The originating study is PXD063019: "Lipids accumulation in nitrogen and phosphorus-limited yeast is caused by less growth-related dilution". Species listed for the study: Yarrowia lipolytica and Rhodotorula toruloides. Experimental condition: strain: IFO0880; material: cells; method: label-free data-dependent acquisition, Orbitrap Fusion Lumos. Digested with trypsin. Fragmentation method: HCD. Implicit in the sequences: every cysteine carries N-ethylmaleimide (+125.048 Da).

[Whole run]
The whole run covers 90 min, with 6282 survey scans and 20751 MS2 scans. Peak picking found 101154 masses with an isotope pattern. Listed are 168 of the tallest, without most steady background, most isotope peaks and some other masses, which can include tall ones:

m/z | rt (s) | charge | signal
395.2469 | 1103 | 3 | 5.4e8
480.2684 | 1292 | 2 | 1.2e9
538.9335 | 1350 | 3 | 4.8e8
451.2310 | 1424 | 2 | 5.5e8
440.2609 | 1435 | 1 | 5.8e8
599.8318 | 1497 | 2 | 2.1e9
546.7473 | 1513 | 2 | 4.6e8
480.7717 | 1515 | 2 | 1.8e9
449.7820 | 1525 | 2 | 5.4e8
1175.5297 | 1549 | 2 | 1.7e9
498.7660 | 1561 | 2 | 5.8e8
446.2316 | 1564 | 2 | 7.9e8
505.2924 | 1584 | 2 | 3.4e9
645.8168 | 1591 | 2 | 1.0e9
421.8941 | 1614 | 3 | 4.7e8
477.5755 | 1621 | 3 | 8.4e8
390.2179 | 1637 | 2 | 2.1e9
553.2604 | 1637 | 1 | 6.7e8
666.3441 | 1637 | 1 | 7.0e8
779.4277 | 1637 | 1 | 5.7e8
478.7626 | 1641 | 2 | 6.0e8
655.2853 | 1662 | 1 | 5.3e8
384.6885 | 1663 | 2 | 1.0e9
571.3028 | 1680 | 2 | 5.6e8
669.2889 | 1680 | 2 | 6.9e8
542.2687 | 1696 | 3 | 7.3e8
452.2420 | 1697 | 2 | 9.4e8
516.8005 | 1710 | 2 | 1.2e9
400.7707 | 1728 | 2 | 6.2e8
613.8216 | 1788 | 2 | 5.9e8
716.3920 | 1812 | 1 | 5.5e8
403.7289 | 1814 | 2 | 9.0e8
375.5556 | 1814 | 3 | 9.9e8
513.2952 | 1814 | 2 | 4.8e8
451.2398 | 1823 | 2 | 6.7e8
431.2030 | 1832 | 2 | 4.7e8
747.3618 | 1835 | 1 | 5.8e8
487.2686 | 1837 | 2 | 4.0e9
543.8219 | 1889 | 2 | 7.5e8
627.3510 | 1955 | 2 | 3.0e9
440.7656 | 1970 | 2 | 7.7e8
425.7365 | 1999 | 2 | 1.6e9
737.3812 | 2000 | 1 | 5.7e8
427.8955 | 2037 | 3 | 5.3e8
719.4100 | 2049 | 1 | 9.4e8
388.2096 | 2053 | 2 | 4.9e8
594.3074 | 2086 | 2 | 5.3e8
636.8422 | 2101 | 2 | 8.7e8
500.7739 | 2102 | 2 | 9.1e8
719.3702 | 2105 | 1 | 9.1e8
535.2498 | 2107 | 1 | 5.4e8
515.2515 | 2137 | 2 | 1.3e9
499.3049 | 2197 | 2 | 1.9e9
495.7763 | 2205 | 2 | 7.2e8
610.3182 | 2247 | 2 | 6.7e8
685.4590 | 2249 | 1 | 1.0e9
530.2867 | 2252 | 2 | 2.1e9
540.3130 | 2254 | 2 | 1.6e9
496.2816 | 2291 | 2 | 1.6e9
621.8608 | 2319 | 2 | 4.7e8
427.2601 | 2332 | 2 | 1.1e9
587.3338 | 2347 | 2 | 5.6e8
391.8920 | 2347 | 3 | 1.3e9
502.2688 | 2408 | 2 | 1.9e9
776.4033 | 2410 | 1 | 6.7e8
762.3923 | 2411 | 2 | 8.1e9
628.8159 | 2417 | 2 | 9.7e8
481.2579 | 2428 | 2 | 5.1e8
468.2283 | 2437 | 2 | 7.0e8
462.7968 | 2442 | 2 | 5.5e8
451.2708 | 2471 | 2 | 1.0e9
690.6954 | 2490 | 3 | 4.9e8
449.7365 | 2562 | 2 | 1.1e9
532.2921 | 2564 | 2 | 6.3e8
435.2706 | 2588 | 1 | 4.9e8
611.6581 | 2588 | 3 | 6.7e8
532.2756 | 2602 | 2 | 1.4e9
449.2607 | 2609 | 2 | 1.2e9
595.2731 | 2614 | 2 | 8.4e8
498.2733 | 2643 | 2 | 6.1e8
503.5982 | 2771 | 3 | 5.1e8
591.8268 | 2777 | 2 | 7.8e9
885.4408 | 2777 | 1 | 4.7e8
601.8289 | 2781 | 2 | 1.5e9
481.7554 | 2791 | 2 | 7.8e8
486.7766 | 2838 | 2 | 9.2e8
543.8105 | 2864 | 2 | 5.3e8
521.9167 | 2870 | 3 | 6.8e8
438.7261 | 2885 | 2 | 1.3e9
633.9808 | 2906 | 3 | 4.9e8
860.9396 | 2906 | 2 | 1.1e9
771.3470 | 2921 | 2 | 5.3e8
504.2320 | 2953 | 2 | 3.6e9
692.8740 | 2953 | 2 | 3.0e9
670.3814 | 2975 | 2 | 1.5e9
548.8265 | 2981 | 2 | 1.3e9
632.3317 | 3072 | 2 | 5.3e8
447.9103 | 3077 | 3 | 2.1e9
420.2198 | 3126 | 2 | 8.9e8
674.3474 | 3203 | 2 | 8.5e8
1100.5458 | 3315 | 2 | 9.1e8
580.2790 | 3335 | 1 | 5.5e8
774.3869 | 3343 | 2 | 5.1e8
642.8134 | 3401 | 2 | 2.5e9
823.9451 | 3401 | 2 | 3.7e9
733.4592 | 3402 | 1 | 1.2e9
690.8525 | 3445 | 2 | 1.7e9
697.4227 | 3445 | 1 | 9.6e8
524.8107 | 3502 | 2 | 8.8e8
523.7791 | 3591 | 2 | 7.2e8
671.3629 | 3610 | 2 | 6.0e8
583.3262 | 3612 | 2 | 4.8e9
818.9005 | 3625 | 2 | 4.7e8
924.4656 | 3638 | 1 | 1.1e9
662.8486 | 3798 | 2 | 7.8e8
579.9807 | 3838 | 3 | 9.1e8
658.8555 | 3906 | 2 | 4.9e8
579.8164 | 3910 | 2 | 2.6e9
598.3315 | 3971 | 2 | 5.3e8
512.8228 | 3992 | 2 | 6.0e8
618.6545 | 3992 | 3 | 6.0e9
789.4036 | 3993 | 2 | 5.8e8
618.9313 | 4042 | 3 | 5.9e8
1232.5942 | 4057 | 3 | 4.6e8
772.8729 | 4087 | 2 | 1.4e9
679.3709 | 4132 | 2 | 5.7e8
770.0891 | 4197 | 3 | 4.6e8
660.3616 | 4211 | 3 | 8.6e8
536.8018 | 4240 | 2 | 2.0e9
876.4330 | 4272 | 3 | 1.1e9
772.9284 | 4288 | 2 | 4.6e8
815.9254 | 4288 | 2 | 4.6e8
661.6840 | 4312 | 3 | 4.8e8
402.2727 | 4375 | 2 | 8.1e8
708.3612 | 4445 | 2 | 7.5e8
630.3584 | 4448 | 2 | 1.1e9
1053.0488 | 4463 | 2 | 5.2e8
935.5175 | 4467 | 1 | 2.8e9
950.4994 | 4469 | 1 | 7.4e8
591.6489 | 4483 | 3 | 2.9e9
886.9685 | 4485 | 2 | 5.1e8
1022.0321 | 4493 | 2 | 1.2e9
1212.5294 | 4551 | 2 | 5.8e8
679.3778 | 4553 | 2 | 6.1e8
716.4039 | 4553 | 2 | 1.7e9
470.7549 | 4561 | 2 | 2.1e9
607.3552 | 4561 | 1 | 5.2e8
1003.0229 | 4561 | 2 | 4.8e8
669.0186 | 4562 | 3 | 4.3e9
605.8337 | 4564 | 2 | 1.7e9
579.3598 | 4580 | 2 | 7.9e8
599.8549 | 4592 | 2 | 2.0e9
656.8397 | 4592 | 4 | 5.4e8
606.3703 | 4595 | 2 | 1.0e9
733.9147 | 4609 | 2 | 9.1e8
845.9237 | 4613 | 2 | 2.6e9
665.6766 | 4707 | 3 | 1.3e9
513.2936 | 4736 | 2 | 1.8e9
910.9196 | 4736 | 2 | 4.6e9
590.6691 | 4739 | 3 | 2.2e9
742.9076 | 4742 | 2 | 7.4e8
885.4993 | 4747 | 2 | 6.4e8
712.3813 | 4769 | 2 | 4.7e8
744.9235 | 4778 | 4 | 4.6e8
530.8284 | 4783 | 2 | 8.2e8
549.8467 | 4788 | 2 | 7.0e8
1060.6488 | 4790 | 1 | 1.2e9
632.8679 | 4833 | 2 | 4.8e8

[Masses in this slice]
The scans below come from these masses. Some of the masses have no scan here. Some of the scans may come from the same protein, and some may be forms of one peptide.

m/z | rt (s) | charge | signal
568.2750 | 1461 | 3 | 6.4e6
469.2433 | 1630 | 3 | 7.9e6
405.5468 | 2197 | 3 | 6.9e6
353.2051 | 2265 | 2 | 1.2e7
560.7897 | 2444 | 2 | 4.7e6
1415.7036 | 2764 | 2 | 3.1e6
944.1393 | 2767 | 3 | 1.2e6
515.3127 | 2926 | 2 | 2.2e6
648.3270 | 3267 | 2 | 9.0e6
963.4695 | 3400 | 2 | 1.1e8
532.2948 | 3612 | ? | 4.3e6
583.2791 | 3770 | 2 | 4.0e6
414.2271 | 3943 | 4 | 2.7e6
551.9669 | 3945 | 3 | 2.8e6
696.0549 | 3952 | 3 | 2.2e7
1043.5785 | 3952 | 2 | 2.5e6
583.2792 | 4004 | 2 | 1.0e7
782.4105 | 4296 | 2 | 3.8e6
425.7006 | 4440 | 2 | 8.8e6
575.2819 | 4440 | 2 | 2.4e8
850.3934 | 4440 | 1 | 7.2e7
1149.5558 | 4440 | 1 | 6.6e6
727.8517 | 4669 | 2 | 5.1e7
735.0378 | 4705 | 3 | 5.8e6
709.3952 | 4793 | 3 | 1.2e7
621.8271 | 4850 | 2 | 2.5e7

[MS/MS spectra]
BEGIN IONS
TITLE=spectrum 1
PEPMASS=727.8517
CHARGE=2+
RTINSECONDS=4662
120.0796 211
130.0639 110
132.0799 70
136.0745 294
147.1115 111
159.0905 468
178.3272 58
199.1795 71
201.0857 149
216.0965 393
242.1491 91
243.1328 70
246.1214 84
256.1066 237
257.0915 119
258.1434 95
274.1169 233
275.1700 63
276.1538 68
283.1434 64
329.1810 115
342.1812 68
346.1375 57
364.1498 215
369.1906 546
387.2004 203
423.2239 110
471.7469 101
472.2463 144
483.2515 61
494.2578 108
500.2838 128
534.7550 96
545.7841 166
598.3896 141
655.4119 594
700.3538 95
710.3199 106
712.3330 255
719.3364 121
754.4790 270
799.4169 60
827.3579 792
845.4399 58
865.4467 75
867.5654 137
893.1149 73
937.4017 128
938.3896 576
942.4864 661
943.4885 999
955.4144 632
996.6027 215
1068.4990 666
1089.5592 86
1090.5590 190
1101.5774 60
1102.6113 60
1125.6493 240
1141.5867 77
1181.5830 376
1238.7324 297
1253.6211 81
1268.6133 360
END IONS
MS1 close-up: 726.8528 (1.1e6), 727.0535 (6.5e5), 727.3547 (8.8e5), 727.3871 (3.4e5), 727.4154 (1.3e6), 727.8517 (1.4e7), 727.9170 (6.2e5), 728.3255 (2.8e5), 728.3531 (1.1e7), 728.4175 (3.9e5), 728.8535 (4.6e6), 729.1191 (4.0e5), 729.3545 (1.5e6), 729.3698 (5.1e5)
Fragment ions: 147.1115 y1 +K; 276.1538 y2 +E; 423.2239 y3 +F; 494.2578 y4 +A; 712.3330 y6 +SM; 827.3579 y7 +D; 955.4144 y8 +Q; 1068.4990 y9 +L; 534.7550 y9++; 1181.5830 y10 +L; 1268.6133 y11 +S; 274.1169 b2 +WS; 387.2004 b3 +L; 500.2838 b4 +L; 258.1434 y2-H2O; 937.4017 y8-H2O; 938.3896 y8-NH3; 256.1066 b2-H2O; 369.1906 b3-H2O; 246.1214 a2; 719.3364 p-NH3++; 242.1491 int(LQ); 120.0796 immonium F; 159.0905 immonium W
Interpretation: WSLLQDSMAFEK - high
From: Transaldolase (FGENESH: predicted gene_12.96, A0A0K3CNM1)

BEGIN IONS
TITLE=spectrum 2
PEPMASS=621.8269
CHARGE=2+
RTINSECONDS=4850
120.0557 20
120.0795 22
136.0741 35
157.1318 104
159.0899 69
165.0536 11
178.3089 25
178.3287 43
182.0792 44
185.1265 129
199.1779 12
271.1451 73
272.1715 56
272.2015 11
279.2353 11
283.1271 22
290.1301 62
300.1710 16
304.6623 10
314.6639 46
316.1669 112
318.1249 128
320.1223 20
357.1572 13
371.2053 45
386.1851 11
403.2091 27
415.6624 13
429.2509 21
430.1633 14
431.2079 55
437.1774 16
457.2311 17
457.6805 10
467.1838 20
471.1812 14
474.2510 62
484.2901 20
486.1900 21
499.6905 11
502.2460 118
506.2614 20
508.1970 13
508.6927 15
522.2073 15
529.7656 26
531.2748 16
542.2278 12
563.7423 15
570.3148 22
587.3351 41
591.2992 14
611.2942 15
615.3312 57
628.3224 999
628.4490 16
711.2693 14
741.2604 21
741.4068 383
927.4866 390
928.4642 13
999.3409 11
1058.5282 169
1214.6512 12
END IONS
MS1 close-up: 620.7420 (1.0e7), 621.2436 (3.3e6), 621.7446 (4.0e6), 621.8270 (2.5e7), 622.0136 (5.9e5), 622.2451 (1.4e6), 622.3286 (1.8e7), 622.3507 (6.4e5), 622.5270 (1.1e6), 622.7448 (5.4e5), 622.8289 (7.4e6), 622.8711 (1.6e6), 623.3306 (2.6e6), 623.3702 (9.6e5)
Fragment ions: 272.1715 y2 +PR; 403.2091 y3 +M; 531.2748 y4 +Q; 628.3224 y5 +P; 314.6639 y5++; 741.4068 y6 +L; 371.2053 y6++; 927.4866 y7 +W; 1058.5282 y8 +M; 529.7656 y8++; 185.1265 b2 +AL; 316.1669 b3 +M; 502.2460 b4 +W; 615.3312 b5 +L; 386.1851 y3-NH3; 611.2942 y5-NH3; 157.1318 a2; 474.2510 a4; 587.3351 a5; 290.1301 int(MW-CO); 300.1710 int(WL); 318.1249 int(MW); 357.1572 int(PQM); 431.2079 int(LMW); 159.0899 immonium W
Interpretation: ALMWLPQMPR - low; alternatively AIMWLPQMPR - low
From: Pre-mRNA-splicing factor SYF1 (FGENESH: predicted gene_4.98, A0A0K3CGZ9)

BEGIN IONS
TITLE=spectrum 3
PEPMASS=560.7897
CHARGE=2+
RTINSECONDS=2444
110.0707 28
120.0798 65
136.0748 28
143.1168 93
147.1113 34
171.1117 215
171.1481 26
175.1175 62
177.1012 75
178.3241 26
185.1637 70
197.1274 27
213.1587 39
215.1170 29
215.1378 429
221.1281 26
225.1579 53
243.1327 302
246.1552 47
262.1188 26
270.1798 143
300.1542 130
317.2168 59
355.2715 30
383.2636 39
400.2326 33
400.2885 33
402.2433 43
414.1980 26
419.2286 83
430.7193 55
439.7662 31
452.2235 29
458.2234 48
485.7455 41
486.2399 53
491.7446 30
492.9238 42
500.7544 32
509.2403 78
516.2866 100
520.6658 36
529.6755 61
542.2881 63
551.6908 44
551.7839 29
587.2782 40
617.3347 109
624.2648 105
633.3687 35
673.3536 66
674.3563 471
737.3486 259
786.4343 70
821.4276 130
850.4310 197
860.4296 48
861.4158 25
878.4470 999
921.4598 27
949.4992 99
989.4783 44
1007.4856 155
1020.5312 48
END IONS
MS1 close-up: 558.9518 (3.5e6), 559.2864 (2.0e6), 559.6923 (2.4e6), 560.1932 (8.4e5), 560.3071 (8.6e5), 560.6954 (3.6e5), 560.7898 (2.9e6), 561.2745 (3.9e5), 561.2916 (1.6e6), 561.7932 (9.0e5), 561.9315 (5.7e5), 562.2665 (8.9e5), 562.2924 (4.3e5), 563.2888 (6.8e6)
Fragment ions: 175.1175 y1 +R; 246.1552 y2 +A; 402.2433 y4 +GV; 516.2866 y5 +N; 617.3347 y6 +T; 674.3563 y7 +G; 821.4276 y8 +F; 878.4470 y9 +G; 1007.4856 y10 +E; 243.1327 b2 +LE; 300.1542 b3 +G; 860.4296 y9-H2O; 861.4158 y9-NH3; 430.7193 y9-H2O++; 989.4783 y10-H2O; 587.2782 b6-H2O; 215.1378 a2; 551.7839 p-H2O++; 143.1168 int(VA-CO); 171.1117 int(VA); 262.1188 int(GFG); 120.0798 immonium F
Interpretation: LEGFGTNGVAR - high
From: Regulator of chromosome condensation 1/beta-lactamase-inhibitor protein II (FGENESH: predicted gene_2.214, A0A0K3C676)

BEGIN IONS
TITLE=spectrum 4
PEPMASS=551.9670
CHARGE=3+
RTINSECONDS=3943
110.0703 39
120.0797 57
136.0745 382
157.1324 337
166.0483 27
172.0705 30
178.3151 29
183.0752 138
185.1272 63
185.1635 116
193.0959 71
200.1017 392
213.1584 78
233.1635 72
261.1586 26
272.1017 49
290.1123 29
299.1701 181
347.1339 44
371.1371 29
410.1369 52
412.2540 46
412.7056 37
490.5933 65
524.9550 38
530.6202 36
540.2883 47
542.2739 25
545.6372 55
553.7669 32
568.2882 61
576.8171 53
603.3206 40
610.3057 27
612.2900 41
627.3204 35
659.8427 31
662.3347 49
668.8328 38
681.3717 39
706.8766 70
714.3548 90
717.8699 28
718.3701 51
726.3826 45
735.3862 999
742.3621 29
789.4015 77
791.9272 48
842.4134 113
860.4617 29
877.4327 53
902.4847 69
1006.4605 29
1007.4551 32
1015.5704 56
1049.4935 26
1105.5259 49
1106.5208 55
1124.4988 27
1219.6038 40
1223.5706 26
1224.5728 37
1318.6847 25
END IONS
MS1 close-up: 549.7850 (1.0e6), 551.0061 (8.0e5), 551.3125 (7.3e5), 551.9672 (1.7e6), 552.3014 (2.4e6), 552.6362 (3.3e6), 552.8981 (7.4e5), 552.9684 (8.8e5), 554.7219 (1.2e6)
Fragment ions: 603.3206 y5; 789.4015 y6 +W; 902.4847 y7 +L; 1015.5704 y8 +L; 706.8766 y11++ +PYH; 735.3862 y12++ +G; 490.5933 y12+++; 791.9272 y13++ +I; 185.1272 b2 +AI; 576.8171 b10++; 726.3826 y12-H2O++; 157.1324 a2; 110.0703 immonium H; 120.0797 immonium F; 136.0745 immonium Y
Interpretation: AIGPYHLLWTHFAK - high
From: Pre-mRNA-splicing factor SYF1 (FGENESH: predicted gene_4.98, A0A0K3CGZ9)

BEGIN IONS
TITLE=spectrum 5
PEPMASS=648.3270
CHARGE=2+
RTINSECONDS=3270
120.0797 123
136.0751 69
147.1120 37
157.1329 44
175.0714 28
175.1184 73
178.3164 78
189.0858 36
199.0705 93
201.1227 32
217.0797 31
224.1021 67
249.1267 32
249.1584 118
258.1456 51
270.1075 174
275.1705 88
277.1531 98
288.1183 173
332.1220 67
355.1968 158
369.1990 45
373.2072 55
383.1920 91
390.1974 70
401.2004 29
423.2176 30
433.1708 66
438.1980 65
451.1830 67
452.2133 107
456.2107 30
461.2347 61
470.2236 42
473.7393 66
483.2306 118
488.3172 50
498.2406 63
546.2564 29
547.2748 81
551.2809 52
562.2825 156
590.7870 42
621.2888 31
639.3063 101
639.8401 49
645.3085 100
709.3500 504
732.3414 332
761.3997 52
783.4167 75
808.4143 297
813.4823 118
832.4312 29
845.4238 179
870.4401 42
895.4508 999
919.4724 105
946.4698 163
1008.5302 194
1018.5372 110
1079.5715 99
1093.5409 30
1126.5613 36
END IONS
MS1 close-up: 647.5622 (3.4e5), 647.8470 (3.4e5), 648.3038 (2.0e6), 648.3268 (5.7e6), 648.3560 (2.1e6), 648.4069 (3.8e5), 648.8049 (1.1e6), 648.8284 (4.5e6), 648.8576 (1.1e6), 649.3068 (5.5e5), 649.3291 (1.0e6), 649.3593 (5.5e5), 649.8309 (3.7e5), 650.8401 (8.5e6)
Fragment ions: 147.1120 y1 +K; 275.1705 y2 +Q; 390.1974 y3 +D; 461.2347 y4 +A; 562.2825 y5 +T; 709.3500 y6 +F; 808.4143 y7 +V; 895.4508 y8 +S; 1008.5302 y9 +I; 1079.5715 y10 +A; 217.0797 b2 +ES; 288.1183 b3 +A; 401.2004 b4 +I; 258.1456 y2-NH3; 199.0705 b2-H2O; 270.1075 b3-H2O; 383.1920 b4-H2O; 470.2236 b5-H2O; 189.0858 a2; 373.2072 a4; 201.1227 int(IS); 120.0797 immonium F
Interpretation: ESAISVFTADQK - high
From: DNA 3'-5' helicase (FGENESH: predicted gene_2.356, A0A0K3CDU2)

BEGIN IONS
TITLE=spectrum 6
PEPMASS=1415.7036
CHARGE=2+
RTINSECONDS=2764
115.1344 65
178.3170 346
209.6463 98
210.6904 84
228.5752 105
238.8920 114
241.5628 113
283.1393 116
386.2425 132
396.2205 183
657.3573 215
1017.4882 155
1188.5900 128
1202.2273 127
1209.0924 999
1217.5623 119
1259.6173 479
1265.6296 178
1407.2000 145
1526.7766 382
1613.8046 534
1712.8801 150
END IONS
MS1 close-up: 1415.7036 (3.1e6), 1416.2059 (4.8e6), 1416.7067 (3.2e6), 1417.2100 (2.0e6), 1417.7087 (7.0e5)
Fragment ions: 657.3573 y6; 1188.5900 y12; 1259.6173 y13 +A; 1526.7766 y16 +PAV; 1613.8046 y17 +S; 1712.8801 y18 +V; 1209.0924 y26++; 1265.6296 y27++ +I; 283.1393 b4-H2O; 396.2205 b5-H2O; 1407.2000 p-NH3++
Interpretation: AAASIPTSSSSSAVSPAVAANGSTTPTSQPK - fairly high
From: Uncharacterized protein (FGENESH: predicted gene_5.342, A0A0K3CI94)

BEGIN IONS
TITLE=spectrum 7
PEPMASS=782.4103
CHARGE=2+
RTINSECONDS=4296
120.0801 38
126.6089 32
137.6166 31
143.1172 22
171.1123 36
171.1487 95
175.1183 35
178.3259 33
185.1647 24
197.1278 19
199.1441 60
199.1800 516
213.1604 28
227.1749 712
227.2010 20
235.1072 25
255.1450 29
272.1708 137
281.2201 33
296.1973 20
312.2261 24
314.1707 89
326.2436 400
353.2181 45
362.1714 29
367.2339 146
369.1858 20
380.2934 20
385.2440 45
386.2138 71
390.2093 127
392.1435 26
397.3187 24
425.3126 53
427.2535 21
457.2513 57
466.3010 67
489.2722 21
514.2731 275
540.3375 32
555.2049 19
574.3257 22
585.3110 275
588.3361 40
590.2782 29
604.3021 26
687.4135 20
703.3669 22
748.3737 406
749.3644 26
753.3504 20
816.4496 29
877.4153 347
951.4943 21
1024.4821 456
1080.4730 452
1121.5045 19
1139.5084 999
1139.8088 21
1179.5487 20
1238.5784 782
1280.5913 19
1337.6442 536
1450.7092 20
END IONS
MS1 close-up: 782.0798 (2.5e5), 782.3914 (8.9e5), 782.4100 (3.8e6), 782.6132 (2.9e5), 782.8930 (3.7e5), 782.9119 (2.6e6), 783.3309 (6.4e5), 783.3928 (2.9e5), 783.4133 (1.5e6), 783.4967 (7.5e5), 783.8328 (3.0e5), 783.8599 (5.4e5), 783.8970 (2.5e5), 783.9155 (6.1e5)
Fragment ions: 175.1183 y1 +R; 272.1708 y2 +P; 386.2138 y3 +N; 457.2513 y4 +A; 514.2731 y5 +G; 585.3110 y6 +A; 748.3737 y7 +Y; 877.4153 y8 +E; 1024.4821 y9 +F; 1139.5084 y10 +D; 1238.5784 y11 +V; 1337.6442 y12 +V; 227.1749 b2 +LI; 326.2436 b3 +V; 425.3126 b4 +V; 540.3375 b5 +D; 687.4135 b6 +F; 816.4496 b7 +E; 255.1450 y2-NH3; 369.1858 y3-NH3; 1121.5045 y10-H2O; 199.1800 a2; 397.3187 a4; 171.1487 int(VV-CO); 185.1647 int(IV-CO); 199.1441 int(VV); 213.1604 int(IV); 235.1072 int(YA); 312.2261 int(IVV); 314.1707 int(VVD); 362.1714 int(VDF); 392.1435 int(DFE); 427.2535 int(IVVD); 555.2049 int(DFEY); 120.0801 immonium F
Interpretation: LIVVDFEYAGANPR - high
From: Protein kinase-like domain-containing protein (AAT19DRAFT_15982, A0A2T0A5D2)

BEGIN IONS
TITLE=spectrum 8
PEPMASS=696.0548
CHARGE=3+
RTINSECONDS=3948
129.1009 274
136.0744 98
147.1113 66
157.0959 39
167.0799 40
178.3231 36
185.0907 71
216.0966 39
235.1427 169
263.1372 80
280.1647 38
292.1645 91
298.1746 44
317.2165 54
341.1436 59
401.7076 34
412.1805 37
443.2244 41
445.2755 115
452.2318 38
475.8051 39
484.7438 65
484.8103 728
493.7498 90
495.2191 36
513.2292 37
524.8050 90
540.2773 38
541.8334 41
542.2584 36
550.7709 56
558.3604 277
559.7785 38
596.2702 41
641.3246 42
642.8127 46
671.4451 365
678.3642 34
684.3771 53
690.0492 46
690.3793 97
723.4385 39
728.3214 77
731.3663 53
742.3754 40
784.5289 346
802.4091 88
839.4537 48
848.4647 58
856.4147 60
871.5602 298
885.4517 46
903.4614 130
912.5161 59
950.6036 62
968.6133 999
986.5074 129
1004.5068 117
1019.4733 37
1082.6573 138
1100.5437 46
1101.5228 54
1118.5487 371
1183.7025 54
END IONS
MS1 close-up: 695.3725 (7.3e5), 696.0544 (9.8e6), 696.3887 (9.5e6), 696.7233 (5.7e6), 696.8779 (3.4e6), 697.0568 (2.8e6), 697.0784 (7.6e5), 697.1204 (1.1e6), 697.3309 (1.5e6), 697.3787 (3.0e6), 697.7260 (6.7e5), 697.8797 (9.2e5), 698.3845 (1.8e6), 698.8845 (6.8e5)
Fragment ions: 147.1113 y1 +K; 317.2165 y3 +AV; 445.2755 y4 +Q; 558.3604 y5 +L; 671.4451 y6 +I; 784.5289 y7 +L; 871.5602 y8 +S; 968.6133 y9 +P; 484.8103 y9++; 1082.6573 y10 +N; 541.8334 y10++; 1183.7025 y11 +T; 848.4647 y16++; 912.5161 y17++ +K; 263.1372 b2 +VY; 731.3663 b6; 802.4091 b7 +A; 401.7076 b7++; 903.4614 b8 +T; 452.2318 b8++; 1004.5068 b9 +T; 1118.5487 b10 +N; 559.7785 b10++; 129.1009 y1-H2O; 950.6036 y9-H2O; 475.8051 y9-H2O++; 839.4537 y16-H2O++; 885.4517 b8-H2O; 443.2244 b8-H2O++; 493.7498 b9-H2O++; 1100.5437 b10-H2O; 1101.5228 b10-NH3; 550.7709 b10-H2O++; 642.8127 b12-H2O++; 235.1427 a2; 690.0492 p-H2O+++; 690.3793 p-NH3+++; 157.0959 int(PS-CO); 167.0799 int(PS-H2O); 185.0907 int(PS); 216.0966 int(TN); 280.1647 int(PSL-H2O); 292.1645 int(YK); 298.1746 int(PSL); 341.1436 int(PQD); 412.1805 int(PQDA); 513.2292 int(PQDAT); 136.0744 immonium Y
Interpretation: VYKPQDATTNPSLILQAVK - high
From: Transaldolase (FGENESH: predicted gene_12.96, A0A0K3CNM1)

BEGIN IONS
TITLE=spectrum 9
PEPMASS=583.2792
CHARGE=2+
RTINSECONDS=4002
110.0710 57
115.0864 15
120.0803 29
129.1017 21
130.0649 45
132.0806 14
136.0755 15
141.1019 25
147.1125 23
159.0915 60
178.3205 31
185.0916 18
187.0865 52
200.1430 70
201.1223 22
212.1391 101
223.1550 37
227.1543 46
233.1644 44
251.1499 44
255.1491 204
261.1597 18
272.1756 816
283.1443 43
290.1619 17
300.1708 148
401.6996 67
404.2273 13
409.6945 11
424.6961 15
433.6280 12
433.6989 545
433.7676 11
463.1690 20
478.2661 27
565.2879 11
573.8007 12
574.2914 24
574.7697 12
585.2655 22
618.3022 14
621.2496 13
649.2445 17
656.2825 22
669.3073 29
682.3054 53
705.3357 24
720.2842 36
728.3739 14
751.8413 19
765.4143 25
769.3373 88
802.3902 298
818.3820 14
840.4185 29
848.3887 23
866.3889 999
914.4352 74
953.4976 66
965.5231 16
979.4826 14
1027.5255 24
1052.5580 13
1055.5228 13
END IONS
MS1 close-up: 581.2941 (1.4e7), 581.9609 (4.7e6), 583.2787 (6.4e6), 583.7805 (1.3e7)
Fragment ions: 147.1125 y1 +K; 404.2273 y3 +WA; 682.3054 y5 +M(ox)M; 769.3373 y6 +S; 866.3889 y7 +P; 433.6989 y7++; 979.4826 y8 +I; 300.1708 b2 +WI; 129.1017 y1-H2O; 201.1223 y2-NH3; 705.3357 y6-CH4SO; 802.3902 y7-CH4SO; 401.6996 y7-CH4SO++; 424.6961 y7-H2O++; 272.1756 a2; 574.7697 p-NH3++; 185.0916 int(PS); 463.1690 int(PSM(ox)M); 649.2445 int(PSM(ox)MW); 720.2842 int(PSM(ox)MWA); 159.0915 immonium W
Interpretation: WIPSM(ox)MWAK - low; alternatively WIPSMM(ox)WAK - low
From: Uncharacterized protein (FGENESH: predicted gene_2.183, A0A0K3C8G4)

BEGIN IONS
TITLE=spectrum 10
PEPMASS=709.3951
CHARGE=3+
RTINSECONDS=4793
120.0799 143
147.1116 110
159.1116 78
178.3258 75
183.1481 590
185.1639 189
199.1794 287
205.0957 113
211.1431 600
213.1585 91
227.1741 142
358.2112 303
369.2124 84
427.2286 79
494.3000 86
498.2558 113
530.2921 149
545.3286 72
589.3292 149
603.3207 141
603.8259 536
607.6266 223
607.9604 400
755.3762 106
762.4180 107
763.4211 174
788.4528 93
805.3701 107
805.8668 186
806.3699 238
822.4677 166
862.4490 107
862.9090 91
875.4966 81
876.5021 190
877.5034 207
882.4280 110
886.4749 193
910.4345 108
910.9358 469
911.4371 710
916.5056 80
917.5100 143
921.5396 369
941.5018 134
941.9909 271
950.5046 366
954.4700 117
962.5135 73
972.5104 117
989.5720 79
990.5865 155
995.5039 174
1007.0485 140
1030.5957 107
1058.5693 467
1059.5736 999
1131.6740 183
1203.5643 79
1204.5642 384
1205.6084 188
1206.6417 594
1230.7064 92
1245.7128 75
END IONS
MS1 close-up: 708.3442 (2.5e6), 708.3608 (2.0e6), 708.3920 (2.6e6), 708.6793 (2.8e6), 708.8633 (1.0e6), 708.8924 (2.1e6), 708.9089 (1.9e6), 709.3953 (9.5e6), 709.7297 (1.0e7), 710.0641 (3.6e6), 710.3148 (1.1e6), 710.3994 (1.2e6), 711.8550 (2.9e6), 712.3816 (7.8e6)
Fragment ions: 147.1116 y1 +K; 494.3000 y4 +FLS; 822.4677 y7 +NTI; 921.5396 y8 +V; 1131.6740 y10 +PI; 1245.7128 y11 +N; 886.4749 y15++; 950.5046 y16++ +Q; 1007.0485 y17++ +L; 227.1741 b2 +IL; 995.5039 b8; 498.2558 b8++; 603.3207 b10++ +PI; 941.5018 y16-H2O++; 941.9909 y16-NH3++; 199.1794 a2; 120.0799 immonium F
Interpretation: ILQNFQHNPIVNTIFLSK - high
From: DNA 3'-5' helicase (FGENESH: predicted gene_2.356, A0A0K3CDU2)

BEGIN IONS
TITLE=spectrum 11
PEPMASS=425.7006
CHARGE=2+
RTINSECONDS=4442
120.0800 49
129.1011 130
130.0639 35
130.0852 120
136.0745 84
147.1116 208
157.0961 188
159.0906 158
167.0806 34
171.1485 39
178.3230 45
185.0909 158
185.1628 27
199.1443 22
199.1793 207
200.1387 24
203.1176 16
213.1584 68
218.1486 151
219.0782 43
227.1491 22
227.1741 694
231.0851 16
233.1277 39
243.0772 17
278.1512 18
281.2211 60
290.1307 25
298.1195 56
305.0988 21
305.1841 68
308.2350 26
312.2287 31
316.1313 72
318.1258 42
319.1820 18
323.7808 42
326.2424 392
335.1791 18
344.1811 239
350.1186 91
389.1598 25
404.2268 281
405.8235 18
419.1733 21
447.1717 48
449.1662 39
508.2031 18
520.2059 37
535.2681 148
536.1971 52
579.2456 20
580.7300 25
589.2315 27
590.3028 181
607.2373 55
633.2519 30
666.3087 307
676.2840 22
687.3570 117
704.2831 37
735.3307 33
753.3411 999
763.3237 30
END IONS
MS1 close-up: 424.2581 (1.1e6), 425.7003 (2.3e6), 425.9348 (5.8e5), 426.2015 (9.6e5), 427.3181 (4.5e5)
Fragment ions: 147.1116 y1 +K; 218.1486 y2 +A; 404.2268 y3 +W; 535.2681 y4 +M; 666.3087 y5 +M; 753.3411 y6 +S; 185.0909 b2 +PS; 316.1313 b3 +M; 447.1717 b4 +M; 633.2519 b5 +W; 704.2831 b6 +A; 129.1011 y1-H2O; 130.0852 y1-NH3; 200.1387 y2-H2O; 735.3307 y6-H2O; 167.0806 b2-H2O; 298.1195 b3-H2O; 157.0961 a2; 419.1733 a4; 219.0782 int(SM); 290.1307 int(MW-CO); 318.1258 int(MW); 350.1186 int(SMM); 389.1598 int(MWA); 449.1662 int(MMW); 520.2059 int(MMWA); 536.1971 int(SMMW); 159.0906 immonium W
Interpretation: PSMMWAK - high
From: Uncharacterized protein (FGENESH: predicted gene_2.183, A0A0K3C8G4)

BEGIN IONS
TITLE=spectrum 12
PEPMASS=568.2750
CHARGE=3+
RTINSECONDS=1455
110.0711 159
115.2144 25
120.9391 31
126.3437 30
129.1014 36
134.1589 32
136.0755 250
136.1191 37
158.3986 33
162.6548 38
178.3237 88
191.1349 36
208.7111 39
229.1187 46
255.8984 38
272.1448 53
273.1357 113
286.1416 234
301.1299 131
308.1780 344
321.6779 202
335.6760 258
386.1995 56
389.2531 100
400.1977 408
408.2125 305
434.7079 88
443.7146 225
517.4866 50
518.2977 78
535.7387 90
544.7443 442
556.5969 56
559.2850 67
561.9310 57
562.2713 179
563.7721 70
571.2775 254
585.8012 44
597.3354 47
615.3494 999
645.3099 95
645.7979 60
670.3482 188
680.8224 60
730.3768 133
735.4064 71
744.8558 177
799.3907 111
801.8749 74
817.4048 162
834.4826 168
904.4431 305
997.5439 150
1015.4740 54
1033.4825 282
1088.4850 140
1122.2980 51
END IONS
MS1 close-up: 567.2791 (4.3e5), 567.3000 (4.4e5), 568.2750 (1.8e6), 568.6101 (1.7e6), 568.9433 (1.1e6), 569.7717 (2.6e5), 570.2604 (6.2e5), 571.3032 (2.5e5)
Fragment ions: 389.2531 y3 +TLR; 518.2977 y4 +E; 615.3494 y5 +P; 308.1780 y5++; 730.3768 y6 +D; 817.4048 y7 +S; 904.4431 y8 +S; 1033.4825 y9 +E; 408.2125 b3 +NRH; 571.2775 b4 +Y; 286.1416 b4++; 670.3482 b5 +V; 335.6760 b5++; 799.3907 b6 +E; 400.1977 b6++; 443.7146 b7++ +S; 1088.4850 b9 +SD; 544.7443 b9++; 597.3354 y5-H2O; 1015.4740 y9-H2O; 434.7079 b7-H2O++; 535.7387 b9-H2O++; 562.2713 p-H2O+++; 229.1187 int(VE); 273.1357 int(HY-CO); 301.1299 int(HY); 110.0711 immonium H; 136.0755 immonium Y
Interpretation: NRHYVESSDPETLR - high
From: DNA 3'-5' helicase (FGENESH: predicted gene_2.356, A0A0K3CDU2)

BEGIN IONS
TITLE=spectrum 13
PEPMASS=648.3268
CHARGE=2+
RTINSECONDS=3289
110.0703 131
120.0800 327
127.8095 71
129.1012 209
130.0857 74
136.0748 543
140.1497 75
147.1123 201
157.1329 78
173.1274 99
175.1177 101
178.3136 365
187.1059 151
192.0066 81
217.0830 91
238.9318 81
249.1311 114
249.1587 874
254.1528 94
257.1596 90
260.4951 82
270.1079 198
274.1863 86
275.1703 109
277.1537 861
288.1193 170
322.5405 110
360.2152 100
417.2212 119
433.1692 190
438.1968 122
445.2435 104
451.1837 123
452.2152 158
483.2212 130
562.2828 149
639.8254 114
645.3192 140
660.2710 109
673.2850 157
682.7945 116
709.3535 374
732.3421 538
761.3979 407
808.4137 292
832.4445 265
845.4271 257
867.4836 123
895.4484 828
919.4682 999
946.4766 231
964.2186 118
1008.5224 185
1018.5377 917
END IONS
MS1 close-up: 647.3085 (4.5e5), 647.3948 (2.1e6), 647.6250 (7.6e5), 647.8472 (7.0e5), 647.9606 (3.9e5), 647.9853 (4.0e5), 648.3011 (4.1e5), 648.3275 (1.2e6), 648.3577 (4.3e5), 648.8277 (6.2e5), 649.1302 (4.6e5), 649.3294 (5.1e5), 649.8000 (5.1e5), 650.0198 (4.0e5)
Same precursor as scan 5 and at about the same time. Recurring here: that scan's b3, y1, y2, y5, y6, y7, y8 and y9.
Fragment ions: 147.1123 y1 +K; 275.1703 y2 +Q; 562.2828 y5 +TAD; 709.3535 y6 +F; 808.4137 y7 +V; 895.4484 y8 +S; 1008.5224 y9 +I; 217.0830 b2 +ES; 288.1193 b3 +A; 129.1012 y1-H2O; 130.0857 y1-NH3; 257.1596 y2-H2O; 270.1079 b3-H2O; 639.8254 p-NH3++; 120.0800 immonium F
Interpretation: ESAISVFTADQK - high
From: DNA 3'-5' helicase (FGENESH: predicted gene_2.356, A0A0K3CDU2)

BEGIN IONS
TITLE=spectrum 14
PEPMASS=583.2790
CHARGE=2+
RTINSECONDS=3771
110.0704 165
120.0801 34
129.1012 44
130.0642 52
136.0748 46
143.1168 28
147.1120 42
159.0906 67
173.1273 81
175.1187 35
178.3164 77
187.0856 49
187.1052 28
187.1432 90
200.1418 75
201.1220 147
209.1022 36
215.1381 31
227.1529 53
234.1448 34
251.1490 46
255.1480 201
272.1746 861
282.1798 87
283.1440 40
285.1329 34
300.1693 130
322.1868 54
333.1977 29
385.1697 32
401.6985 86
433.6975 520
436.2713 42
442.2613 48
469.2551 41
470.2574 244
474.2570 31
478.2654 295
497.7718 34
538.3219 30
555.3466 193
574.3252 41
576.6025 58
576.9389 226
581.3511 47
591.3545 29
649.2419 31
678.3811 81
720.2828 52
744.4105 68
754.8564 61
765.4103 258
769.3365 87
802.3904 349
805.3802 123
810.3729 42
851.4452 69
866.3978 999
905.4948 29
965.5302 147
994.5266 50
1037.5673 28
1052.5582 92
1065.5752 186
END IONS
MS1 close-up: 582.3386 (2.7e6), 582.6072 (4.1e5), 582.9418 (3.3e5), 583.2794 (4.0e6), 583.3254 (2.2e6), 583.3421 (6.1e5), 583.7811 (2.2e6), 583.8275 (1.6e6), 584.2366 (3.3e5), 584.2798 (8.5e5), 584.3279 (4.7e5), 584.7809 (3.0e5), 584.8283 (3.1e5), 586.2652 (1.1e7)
Fragment ions: 147.1120 y1 +K; 769.3365 y6; 385.1697 y6++; 866.3978 y7 +P; 433.6975 y7++; 300.1693 b2 +WI; 129.1012 y1-H2O; 201.1220 y2-NH3; 802.3904 y7-CH4SO; 401.6985 y7-CH4SO++; 272.1746 a2; 649.2419 int(PSM(ox)MW); 720.2828 int(PSM(ox)MWA); 159.0906 immonium W
Interpretation: WIPSM(ox)MWAK - low; alternatively WIPSMM(ox)WAK - very low
From: Uncharacterized protein (FGENESH: predicted gene_2.183, A0A0K3C8G4)
Likely interfering peptide: LSVTSSIPFSK [z=2] - 234.1448 y2; 478.2654 y4; 678.3811 y6; 765.4103 y7; 965.5302 y9; 1052.5582 y10

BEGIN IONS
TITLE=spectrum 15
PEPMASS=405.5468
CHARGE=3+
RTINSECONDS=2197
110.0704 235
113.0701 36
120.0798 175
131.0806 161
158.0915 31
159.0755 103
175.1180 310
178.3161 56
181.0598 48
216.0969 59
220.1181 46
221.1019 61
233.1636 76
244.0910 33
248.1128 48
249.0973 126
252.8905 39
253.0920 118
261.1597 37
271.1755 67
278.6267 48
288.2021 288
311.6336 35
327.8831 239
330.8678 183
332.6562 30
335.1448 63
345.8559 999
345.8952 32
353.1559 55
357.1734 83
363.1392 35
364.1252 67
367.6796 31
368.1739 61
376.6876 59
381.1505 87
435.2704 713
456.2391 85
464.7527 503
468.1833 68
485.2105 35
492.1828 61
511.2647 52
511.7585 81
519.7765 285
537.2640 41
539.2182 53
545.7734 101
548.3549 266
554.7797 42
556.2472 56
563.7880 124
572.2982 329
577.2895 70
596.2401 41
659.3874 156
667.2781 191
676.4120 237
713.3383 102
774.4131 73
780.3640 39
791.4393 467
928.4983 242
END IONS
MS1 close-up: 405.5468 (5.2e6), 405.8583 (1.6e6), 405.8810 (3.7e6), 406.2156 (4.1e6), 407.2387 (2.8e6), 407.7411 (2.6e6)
Fragment ions: 175.1180 y1 +R; 288.2021 y2 +I; 435.2704 y3 +F; 548.3549 y4 +L; 676.4120 y5 +Q; 791.4393 y6 +D; 928.4983 y7 +H; 464.7527 y7++; 572.2982 y9++ +SQ; 159.0755 b2 +AS; 539.2182 b5 +QHD; 667.2781 b6 +Q; 780.3640 b7 +L; 158.0915 y1-NH3; 271.1755 y2-NH3; 659.3874 y5-NH3; 774.4131 y6-NH3; 456.2391 y7-NH3++; 519.7765 y8-H2O++; 563.7880 y9-NH3++; 511.7585 b9-H2O++; 131.0806 a2; 216.0969 int(SQ); 233.1636 int(LF-CO); 244.0910 int(DQ); 253.0920 int(HD); 261.1597 int(LF); 335.1448 int(SQH-H2O); 353.1559 int(SQH); 357.1734 int(DQL); 381.1505 int(QHD); 468.1833 int(SQHD); 110.0704 immonium H; 120.0798 immonium F
Interpretation: ASQHDQLFIR - high
From: Polyadenylation factor subunit 2 (FGENESH: predicted gene_7.24, A0A0K3CFR4)

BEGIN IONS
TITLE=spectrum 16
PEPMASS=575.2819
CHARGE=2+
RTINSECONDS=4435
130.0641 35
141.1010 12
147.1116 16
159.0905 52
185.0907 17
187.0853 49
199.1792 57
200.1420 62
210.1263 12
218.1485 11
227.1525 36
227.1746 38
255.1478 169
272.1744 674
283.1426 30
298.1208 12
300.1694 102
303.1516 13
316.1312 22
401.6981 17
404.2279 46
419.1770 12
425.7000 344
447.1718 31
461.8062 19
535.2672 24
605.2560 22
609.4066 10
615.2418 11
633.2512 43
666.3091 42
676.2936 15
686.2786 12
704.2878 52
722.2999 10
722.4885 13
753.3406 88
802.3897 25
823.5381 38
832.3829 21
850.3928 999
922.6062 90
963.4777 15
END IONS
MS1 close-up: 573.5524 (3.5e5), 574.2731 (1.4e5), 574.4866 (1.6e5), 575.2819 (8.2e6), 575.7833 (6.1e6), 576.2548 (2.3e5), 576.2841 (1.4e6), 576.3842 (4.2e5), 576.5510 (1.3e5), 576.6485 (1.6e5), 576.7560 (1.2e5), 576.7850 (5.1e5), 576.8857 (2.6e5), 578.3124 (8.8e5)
Against scan 11, this peptide measures about 299.16 Da heavier. The two peak together, so the shorter may have broken off the longer in the ion source. The peaks in common include scan 11's y1, y2, y3, y4, y5 and y6.
Fragment ions: 147.1116 y1 +K; 218.1485 y2 +A; 404.2279 y3 +W; 535.2672 y4 +M; 666.3091 y5 +M; 753.3406 y6 +S; 850.3928 y7 +P; 425.7000 y7++; 963.4777 y8 +I; 300.1694 b2 +WI; 832.3829 y7-H2O; 272.1744 a2; 185.0907 int(PS); 298.1208 int(PSM-H2O); 316.1312 int(PSM); 447.1718 int(PSMM); 633.2512 int(PSMMW); 704.2878 int(PSMMWA); 159.0905 immonium W
Interpretation: WIPSMMWAK - high
From: Uncharacterized protein (FGENESH: predicted gene_2.183, A0A0K3C8G4)

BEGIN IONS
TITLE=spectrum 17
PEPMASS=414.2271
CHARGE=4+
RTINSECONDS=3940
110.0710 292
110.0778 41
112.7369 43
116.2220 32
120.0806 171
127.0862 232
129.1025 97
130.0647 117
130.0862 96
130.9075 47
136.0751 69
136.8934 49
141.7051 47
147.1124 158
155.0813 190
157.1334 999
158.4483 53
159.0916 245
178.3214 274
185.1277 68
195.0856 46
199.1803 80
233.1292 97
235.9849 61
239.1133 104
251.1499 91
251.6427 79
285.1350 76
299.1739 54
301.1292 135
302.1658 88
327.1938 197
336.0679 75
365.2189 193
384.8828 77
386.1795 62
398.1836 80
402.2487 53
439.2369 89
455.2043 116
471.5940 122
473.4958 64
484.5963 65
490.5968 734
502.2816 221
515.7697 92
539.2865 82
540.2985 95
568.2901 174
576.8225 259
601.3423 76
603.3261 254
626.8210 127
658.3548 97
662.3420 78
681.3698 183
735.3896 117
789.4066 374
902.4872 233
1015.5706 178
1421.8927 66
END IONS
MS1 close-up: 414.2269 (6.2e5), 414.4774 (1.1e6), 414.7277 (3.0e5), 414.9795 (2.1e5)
Same neutral mass as scan 4, in a different charge state and at about the same time. Recurring here: scan 4's b2, b10++, y5, y6, y7, y8, y12++ and y12+++.
Fragment ions: 147.1124 y1 +K; 365.2189 y3 +FA; 502.2816 y4 +H; 251.6427 y4++; 603.3261 y5 +T; 302.1658 y5++; 789.4066 y6 +W; 902.4872 y7 +L; 1015.5706 y8 +L; 384.8828 y9+++ +H; 658.3548 y10++ +Y; 439.2369 y10+++; 471.5940 y11+++ +P; 735.3896 y12++ +G; 490.5968 y12+++; 185.1277 b2 +AI; 576.8225 b10++; 129.1025 y1-H2O; 130.0862 y1-NH3; 157.1334 a2; 127.0862 int(GP-CO); 155.0813 int(GP); 239.1133 int(TH); 251.1499 int(HL); 285.1350 int(HF); 301.1292 int(YH); 398.1836 int(PYH); 455.2043 int(GPYH); 110.0710 immonium H; 120.0806 immonium F; 136.0751 immonium Y; 159.0916 immonium W
Interpretation: AIGPYHLLWTHFAK - high
From: Pre-mRNA-splicing factor SYF1 (FGENESH: predicted gene_4.98, A0A0K3CGZ9)

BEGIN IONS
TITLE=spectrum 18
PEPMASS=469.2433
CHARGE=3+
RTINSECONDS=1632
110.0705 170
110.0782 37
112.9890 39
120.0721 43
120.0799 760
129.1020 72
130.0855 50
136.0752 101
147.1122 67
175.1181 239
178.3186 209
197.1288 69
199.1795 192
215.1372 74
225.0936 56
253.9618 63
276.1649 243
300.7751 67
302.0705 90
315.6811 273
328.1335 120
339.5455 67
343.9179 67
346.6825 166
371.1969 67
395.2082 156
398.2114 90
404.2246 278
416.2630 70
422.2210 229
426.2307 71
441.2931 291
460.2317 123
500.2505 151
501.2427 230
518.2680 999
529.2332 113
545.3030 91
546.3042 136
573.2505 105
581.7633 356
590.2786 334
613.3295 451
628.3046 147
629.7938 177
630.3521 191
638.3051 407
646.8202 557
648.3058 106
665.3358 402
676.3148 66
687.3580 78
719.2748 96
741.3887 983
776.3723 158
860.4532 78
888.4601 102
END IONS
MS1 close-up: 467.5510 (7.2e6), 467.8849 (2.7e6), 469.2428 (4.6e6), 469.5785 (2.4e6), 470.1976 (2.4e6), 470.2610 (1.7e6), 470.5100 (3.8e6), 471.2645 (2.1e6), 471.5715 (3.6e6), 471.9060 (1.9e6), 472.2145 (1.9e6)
Fragment ions: 175.1181 y1 +R; 276.1649 y2 +T; 404.2246 y3 +Q; 518.2680 y4 +N; 665.3358 y5 +F; 590.2786 y9++; 646.8202 y10++ +I; 613.3295 b5; 741.3887 b6 +Q; 371.1969 b6++; 888.4601 b7 +F; 501.2427 y4-NH3; 648.3058 y5-NH3; 776.3723 y6-NH3; 581.7633 y9-NH3++; 638.3051 y10-NH3++; 199.1795 a2; 120.0799 immonium F
Interpretation: IIRDDQFNQTR - high
From: Regulator of chromosome condensation 1/beta-lactamase-inhibitor protein II (FGENESH: predicted gene_2.214, A0A0K3C676)

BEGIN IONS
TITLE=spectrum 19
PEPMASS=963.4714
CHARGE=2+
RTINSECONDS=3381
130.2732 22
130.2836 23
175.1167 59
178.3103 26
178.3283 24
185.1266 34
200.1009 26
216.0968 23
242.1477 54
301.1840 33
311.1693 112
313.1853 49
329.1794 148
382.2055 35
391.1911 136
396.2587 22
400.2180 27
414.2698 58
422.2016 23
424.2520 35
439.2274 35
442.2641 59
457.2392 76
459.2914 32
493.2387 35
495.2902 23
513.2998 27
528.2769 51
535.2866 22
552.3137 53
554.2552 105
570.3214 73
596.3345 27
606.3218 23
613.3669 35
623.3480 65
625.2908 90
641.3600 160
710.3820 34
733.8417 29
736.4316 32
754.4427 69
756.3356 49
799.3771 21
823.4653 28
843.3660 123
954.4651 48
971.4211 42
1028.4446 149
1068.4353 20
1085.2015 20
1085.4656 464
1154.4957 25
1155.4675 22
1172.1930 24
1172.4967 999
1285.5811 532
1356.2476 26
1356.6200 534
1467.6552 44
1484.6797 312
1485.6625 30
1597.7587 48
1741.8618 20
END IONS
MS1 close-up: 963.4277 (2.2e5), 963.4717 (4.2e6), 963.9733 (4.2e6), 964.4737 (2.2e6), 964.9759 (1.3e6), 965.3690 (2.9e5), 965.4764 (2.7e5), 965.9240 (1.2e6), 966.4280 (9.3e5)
Fragment ions: 175.1167 y1 +R; 391.1911 y3 +SE; 554.2552 y4 +Y; 625.2908 y5 +A; 756.3356 y6 +M; 843.3660 y7 +S; 971.4211 y8 +Q; 1028.4446 y9 +G; 1085.4656 y10 +G; 1172.4967 y11 +S; 1285.5811 y12 +L; 1356.6200 y13 +A; 1484.6797 y14 +Q; 1597.7587 y15 +L; 799.3771 y15++; 185.1266 b2 +IA; 242.1477 b3 +G; 329.1794 b4 +S; 442.2641 b5 +L; 570.3214 b6 +Q; 641.3600 b7 +A; 754.4427 b8 +L; 1068.4353 y10-NH3; 1154.4957 y11-H2O; 1155.4675 y11-NH3; 1467.6552 y14-NH3; 733.8417 y14-H2O++; 311.1693 b4-H2O; 424.2520 b5-H2O; 552.3137 b6-H2O; 623.3480 b7-H2O; 736.4316 b8-H2O; 823.4653 b9-H2O; 301.1840 a4; 414.2698 a5; 613.3669 a7; 954.4651 p-H2O++; 200.1009 int(QA); 216.0968 int(QS); 313.1853 int(LQA); 400.2180 int(SLQA)
Interpretation: IAGSLQALSGGQSMAYSER - high
From: DNA 3'-5' helicase (FGENESH: predicted gene_2.356, A0A0K3CDU2)

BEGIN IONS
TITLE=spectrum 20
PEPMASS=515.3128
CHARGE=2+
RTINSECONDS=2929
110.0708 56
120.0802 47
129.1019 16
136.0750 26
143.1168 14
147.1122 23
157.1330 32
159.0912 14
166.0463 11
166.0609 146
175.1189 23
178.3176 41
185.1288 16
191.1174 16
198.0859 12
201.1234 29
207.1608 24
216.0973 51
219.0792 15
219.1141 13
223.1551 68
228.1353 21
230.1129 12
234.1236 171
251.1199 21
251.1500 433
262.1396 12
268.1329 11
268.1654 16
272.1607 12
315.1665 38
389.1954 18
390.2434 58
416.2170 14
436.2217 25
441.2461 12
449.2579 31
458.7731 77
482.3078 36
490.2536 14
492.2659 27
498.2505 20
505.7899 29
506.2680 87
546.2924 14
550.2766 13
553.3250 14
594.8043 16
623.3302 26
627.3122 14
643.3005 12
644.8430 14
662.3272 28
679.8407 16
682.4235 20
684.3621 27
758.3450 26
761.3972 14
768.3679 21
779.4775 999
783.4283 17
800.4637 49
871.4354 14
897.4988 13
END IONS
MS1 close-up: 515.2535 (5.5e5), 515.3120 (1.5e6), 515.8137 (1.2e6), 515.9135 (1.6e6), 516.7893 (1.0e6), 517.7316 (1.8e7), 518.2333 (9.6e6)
Fragment ions: 175.1189 y1 +R; 482.3078 y4 +PLP; 682.4235 y6 +SL; 779.4775 y7 +P; 390.2434 y7++; 458.7731 y8++ +H; 251.1500 b2 +IH; 223.1551 a2; 201.1234 int(SL); 110.0708 immonium H
Interpretation: IHPSLPLPR - fairly high
From: Uncharacterized protein (FGENESH: predicted gene_14.123, A0A0K3CPU1)

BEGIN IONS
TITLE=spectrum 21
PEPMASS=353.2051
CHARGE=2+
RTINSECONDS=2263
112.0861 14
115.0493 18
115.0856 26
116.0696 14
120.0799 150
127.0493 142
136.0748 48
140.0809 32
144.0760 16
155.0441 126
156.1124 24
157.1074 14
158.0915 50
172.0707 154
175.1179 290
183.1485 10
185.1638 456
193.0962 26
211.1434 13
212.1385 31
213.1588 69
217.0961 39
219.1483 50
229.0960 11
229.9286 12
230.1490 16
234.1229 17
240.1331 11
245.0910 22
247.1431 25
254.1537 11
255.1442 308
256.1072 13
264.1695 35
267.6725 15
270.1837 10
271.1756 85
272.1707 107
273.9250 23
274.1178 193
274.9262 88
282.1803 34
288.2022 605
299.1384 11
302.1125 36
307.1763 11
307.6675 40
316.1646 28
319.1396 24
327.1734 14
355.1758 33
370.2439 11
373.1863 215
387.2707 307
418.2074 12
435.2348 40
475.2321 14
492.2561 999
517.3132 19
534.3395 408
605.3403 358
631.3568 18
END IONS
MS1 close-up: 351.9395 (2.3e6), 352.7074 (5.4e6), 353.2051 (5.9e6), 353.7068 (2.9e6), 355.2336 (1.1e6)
Fragment ions: no ion series assigned
Interpretation: no peptide assigned

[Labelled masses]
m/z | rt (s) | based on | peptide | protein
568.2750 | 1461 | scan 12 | NRHYVESSDPETLR | DNA 3'-5' helicase (A0A0K3CDU2)
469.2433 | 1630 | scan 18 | IIRDDQFNQTR | Regulator of chromosome condensation 1/beta-lactamase-inhibitor protein II (A0A0K3C676)
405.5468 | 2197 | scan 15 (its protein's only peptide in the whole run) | ASQHDQLFIR | Polyadenylation factor subunit 2 (A0A0K3CFR4) (rests on one peptide)
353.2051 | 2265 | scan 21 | no label | -
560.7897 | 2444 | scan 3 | LEGFGTNGVAR | Regulator of chromosome condensation 1/beta-lactamase-inhibitor protein II (A0A0K3C676)
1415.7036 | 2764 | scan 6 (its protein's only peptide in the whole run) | AAASIPTSSSSSAVSPAVAANGSTTPTSQPK | Uncharacterized protein (A0A0K3CI94) (rests on one peptide)
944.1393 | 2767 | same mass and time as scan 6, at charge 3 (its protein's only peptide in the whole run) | AAASIPTSSSSSAVSPAVAANGSTTPTSQPK | Uncharacterized protein (A0A0K3CI94) (rests on one peptide)
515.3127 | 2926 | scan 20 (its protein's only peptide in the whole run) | IHPSLPLPR | Uncharacterized protein (A0A0K3CPU1) (rests on one peptide)
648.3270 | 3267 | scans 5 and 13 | ESAISVFTADQK | DNA 3'-5' helicase (A0A0K3CDU2)
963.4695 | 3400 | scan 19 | IAGSLQALSGGQSMAYSER | DNA 3'-5' helicase (A0A0K3CDU2)
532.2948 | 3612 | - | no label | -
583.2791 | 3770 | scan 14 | WIPSM(ox)MWAK (site uncertain) | Uncharacterized protein (A0A0K3C8G4)
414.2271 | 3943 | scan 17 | AIGPYHLLWTHFAK | Pre-mRNA-splicing factor SYF1 (A0A0K3CGZ9)
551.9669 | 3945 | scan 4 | AIGPYHLLWTHFAK | Pre-mRNA-splicing factor SYF1 (A0A0K3CGZ9)
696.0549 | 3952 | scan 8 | VYKPQDATTNPSLILQAVK | Transaldolase (A0A0K3CNM1)
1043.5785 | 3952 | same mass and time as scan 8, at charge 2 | VYKPQDATTNPSLILQAVK | Transaldolase (A0A0K3CNM1)
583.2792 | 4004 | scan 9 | WIPSM(ox)MWAK (site uncertain) | Uncharacterized protein (A0A0K3C8G4)
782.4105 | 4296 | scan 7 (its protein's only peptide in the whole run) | LIVVDFEYAGANPR | Protein kinase-like domain-containing protein (A0A2T0A5D2) (rests on one peptide)
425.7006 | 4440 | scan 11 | PSMMWAK | Uncharacterized protein (A0A0K3C8G4)
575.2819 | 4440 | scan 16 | WIPSMMWAK | Uncharacterized protein (A0A0K3C8G4)
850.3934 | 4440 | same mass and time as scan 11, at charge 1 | PSMMWAK | Uncharacterized protein (A0A0K3C8G4)
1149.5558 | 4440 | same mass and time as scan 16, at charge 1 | WIPSMMWAK | Uncharacterized protein (A0A0K3C8G4)
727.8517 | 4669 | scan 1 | WSLLQDSMAFEK | Transaldolase (A0A0K3CNM1)
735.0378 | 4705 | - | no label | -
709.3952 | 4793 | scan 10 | ILQNFQHNPIVNTIFLSK | DNA 3'-5' helicase (A0A0K3CDU2)
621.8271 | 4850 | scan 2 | ALMWLPQMPR (I or L uncertain) | Pre-mRNA-splicing factor SYF1 (A0A0K3CGZ9)

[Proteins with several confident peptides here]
- Scans 1 and 8: 2 peptides of Transaldolase (FGENESH: predicted gene_12.96, A0A0K3CNM1). These scans cover residues 1048-1066 and 1310-1321 of its 1345 residues.
- Scans 2, 4 and 17: 2 peptides of Pre-mRNA-splicing factor SYF1 (FGENESH: predicted gene_4.98, A0A0K3CGZ9). These scans cover residues 198-207 and 570-583 of its 1017 residues.
- Scans 3 and 18: 2 peptides of Regulator of chromosome condensation 1/beta-lactamase-inhibitor protein II (FGENESH: predicted gene_2.214, A0A0K3C676). These scans cover residues 398-408 and 532-542 of its 689 residues.
- Scans 5, 10, 12, 13 and 19: 4 peptides of DNA 3'-5' helicase (FGENESH: predicted gene_2.356, A0A0K3CDU2). These scans cover residues 329-342, 560-571, 767-784 and 934-952 of its 1800 residues.
- Scans 9, 11, 14 and 16: 2 peptides of Uncharacterized protein (FGENESH: predicted gene_2.183, A0A0K3C8G4). These scans cover residues 69-77 of its 100 residues.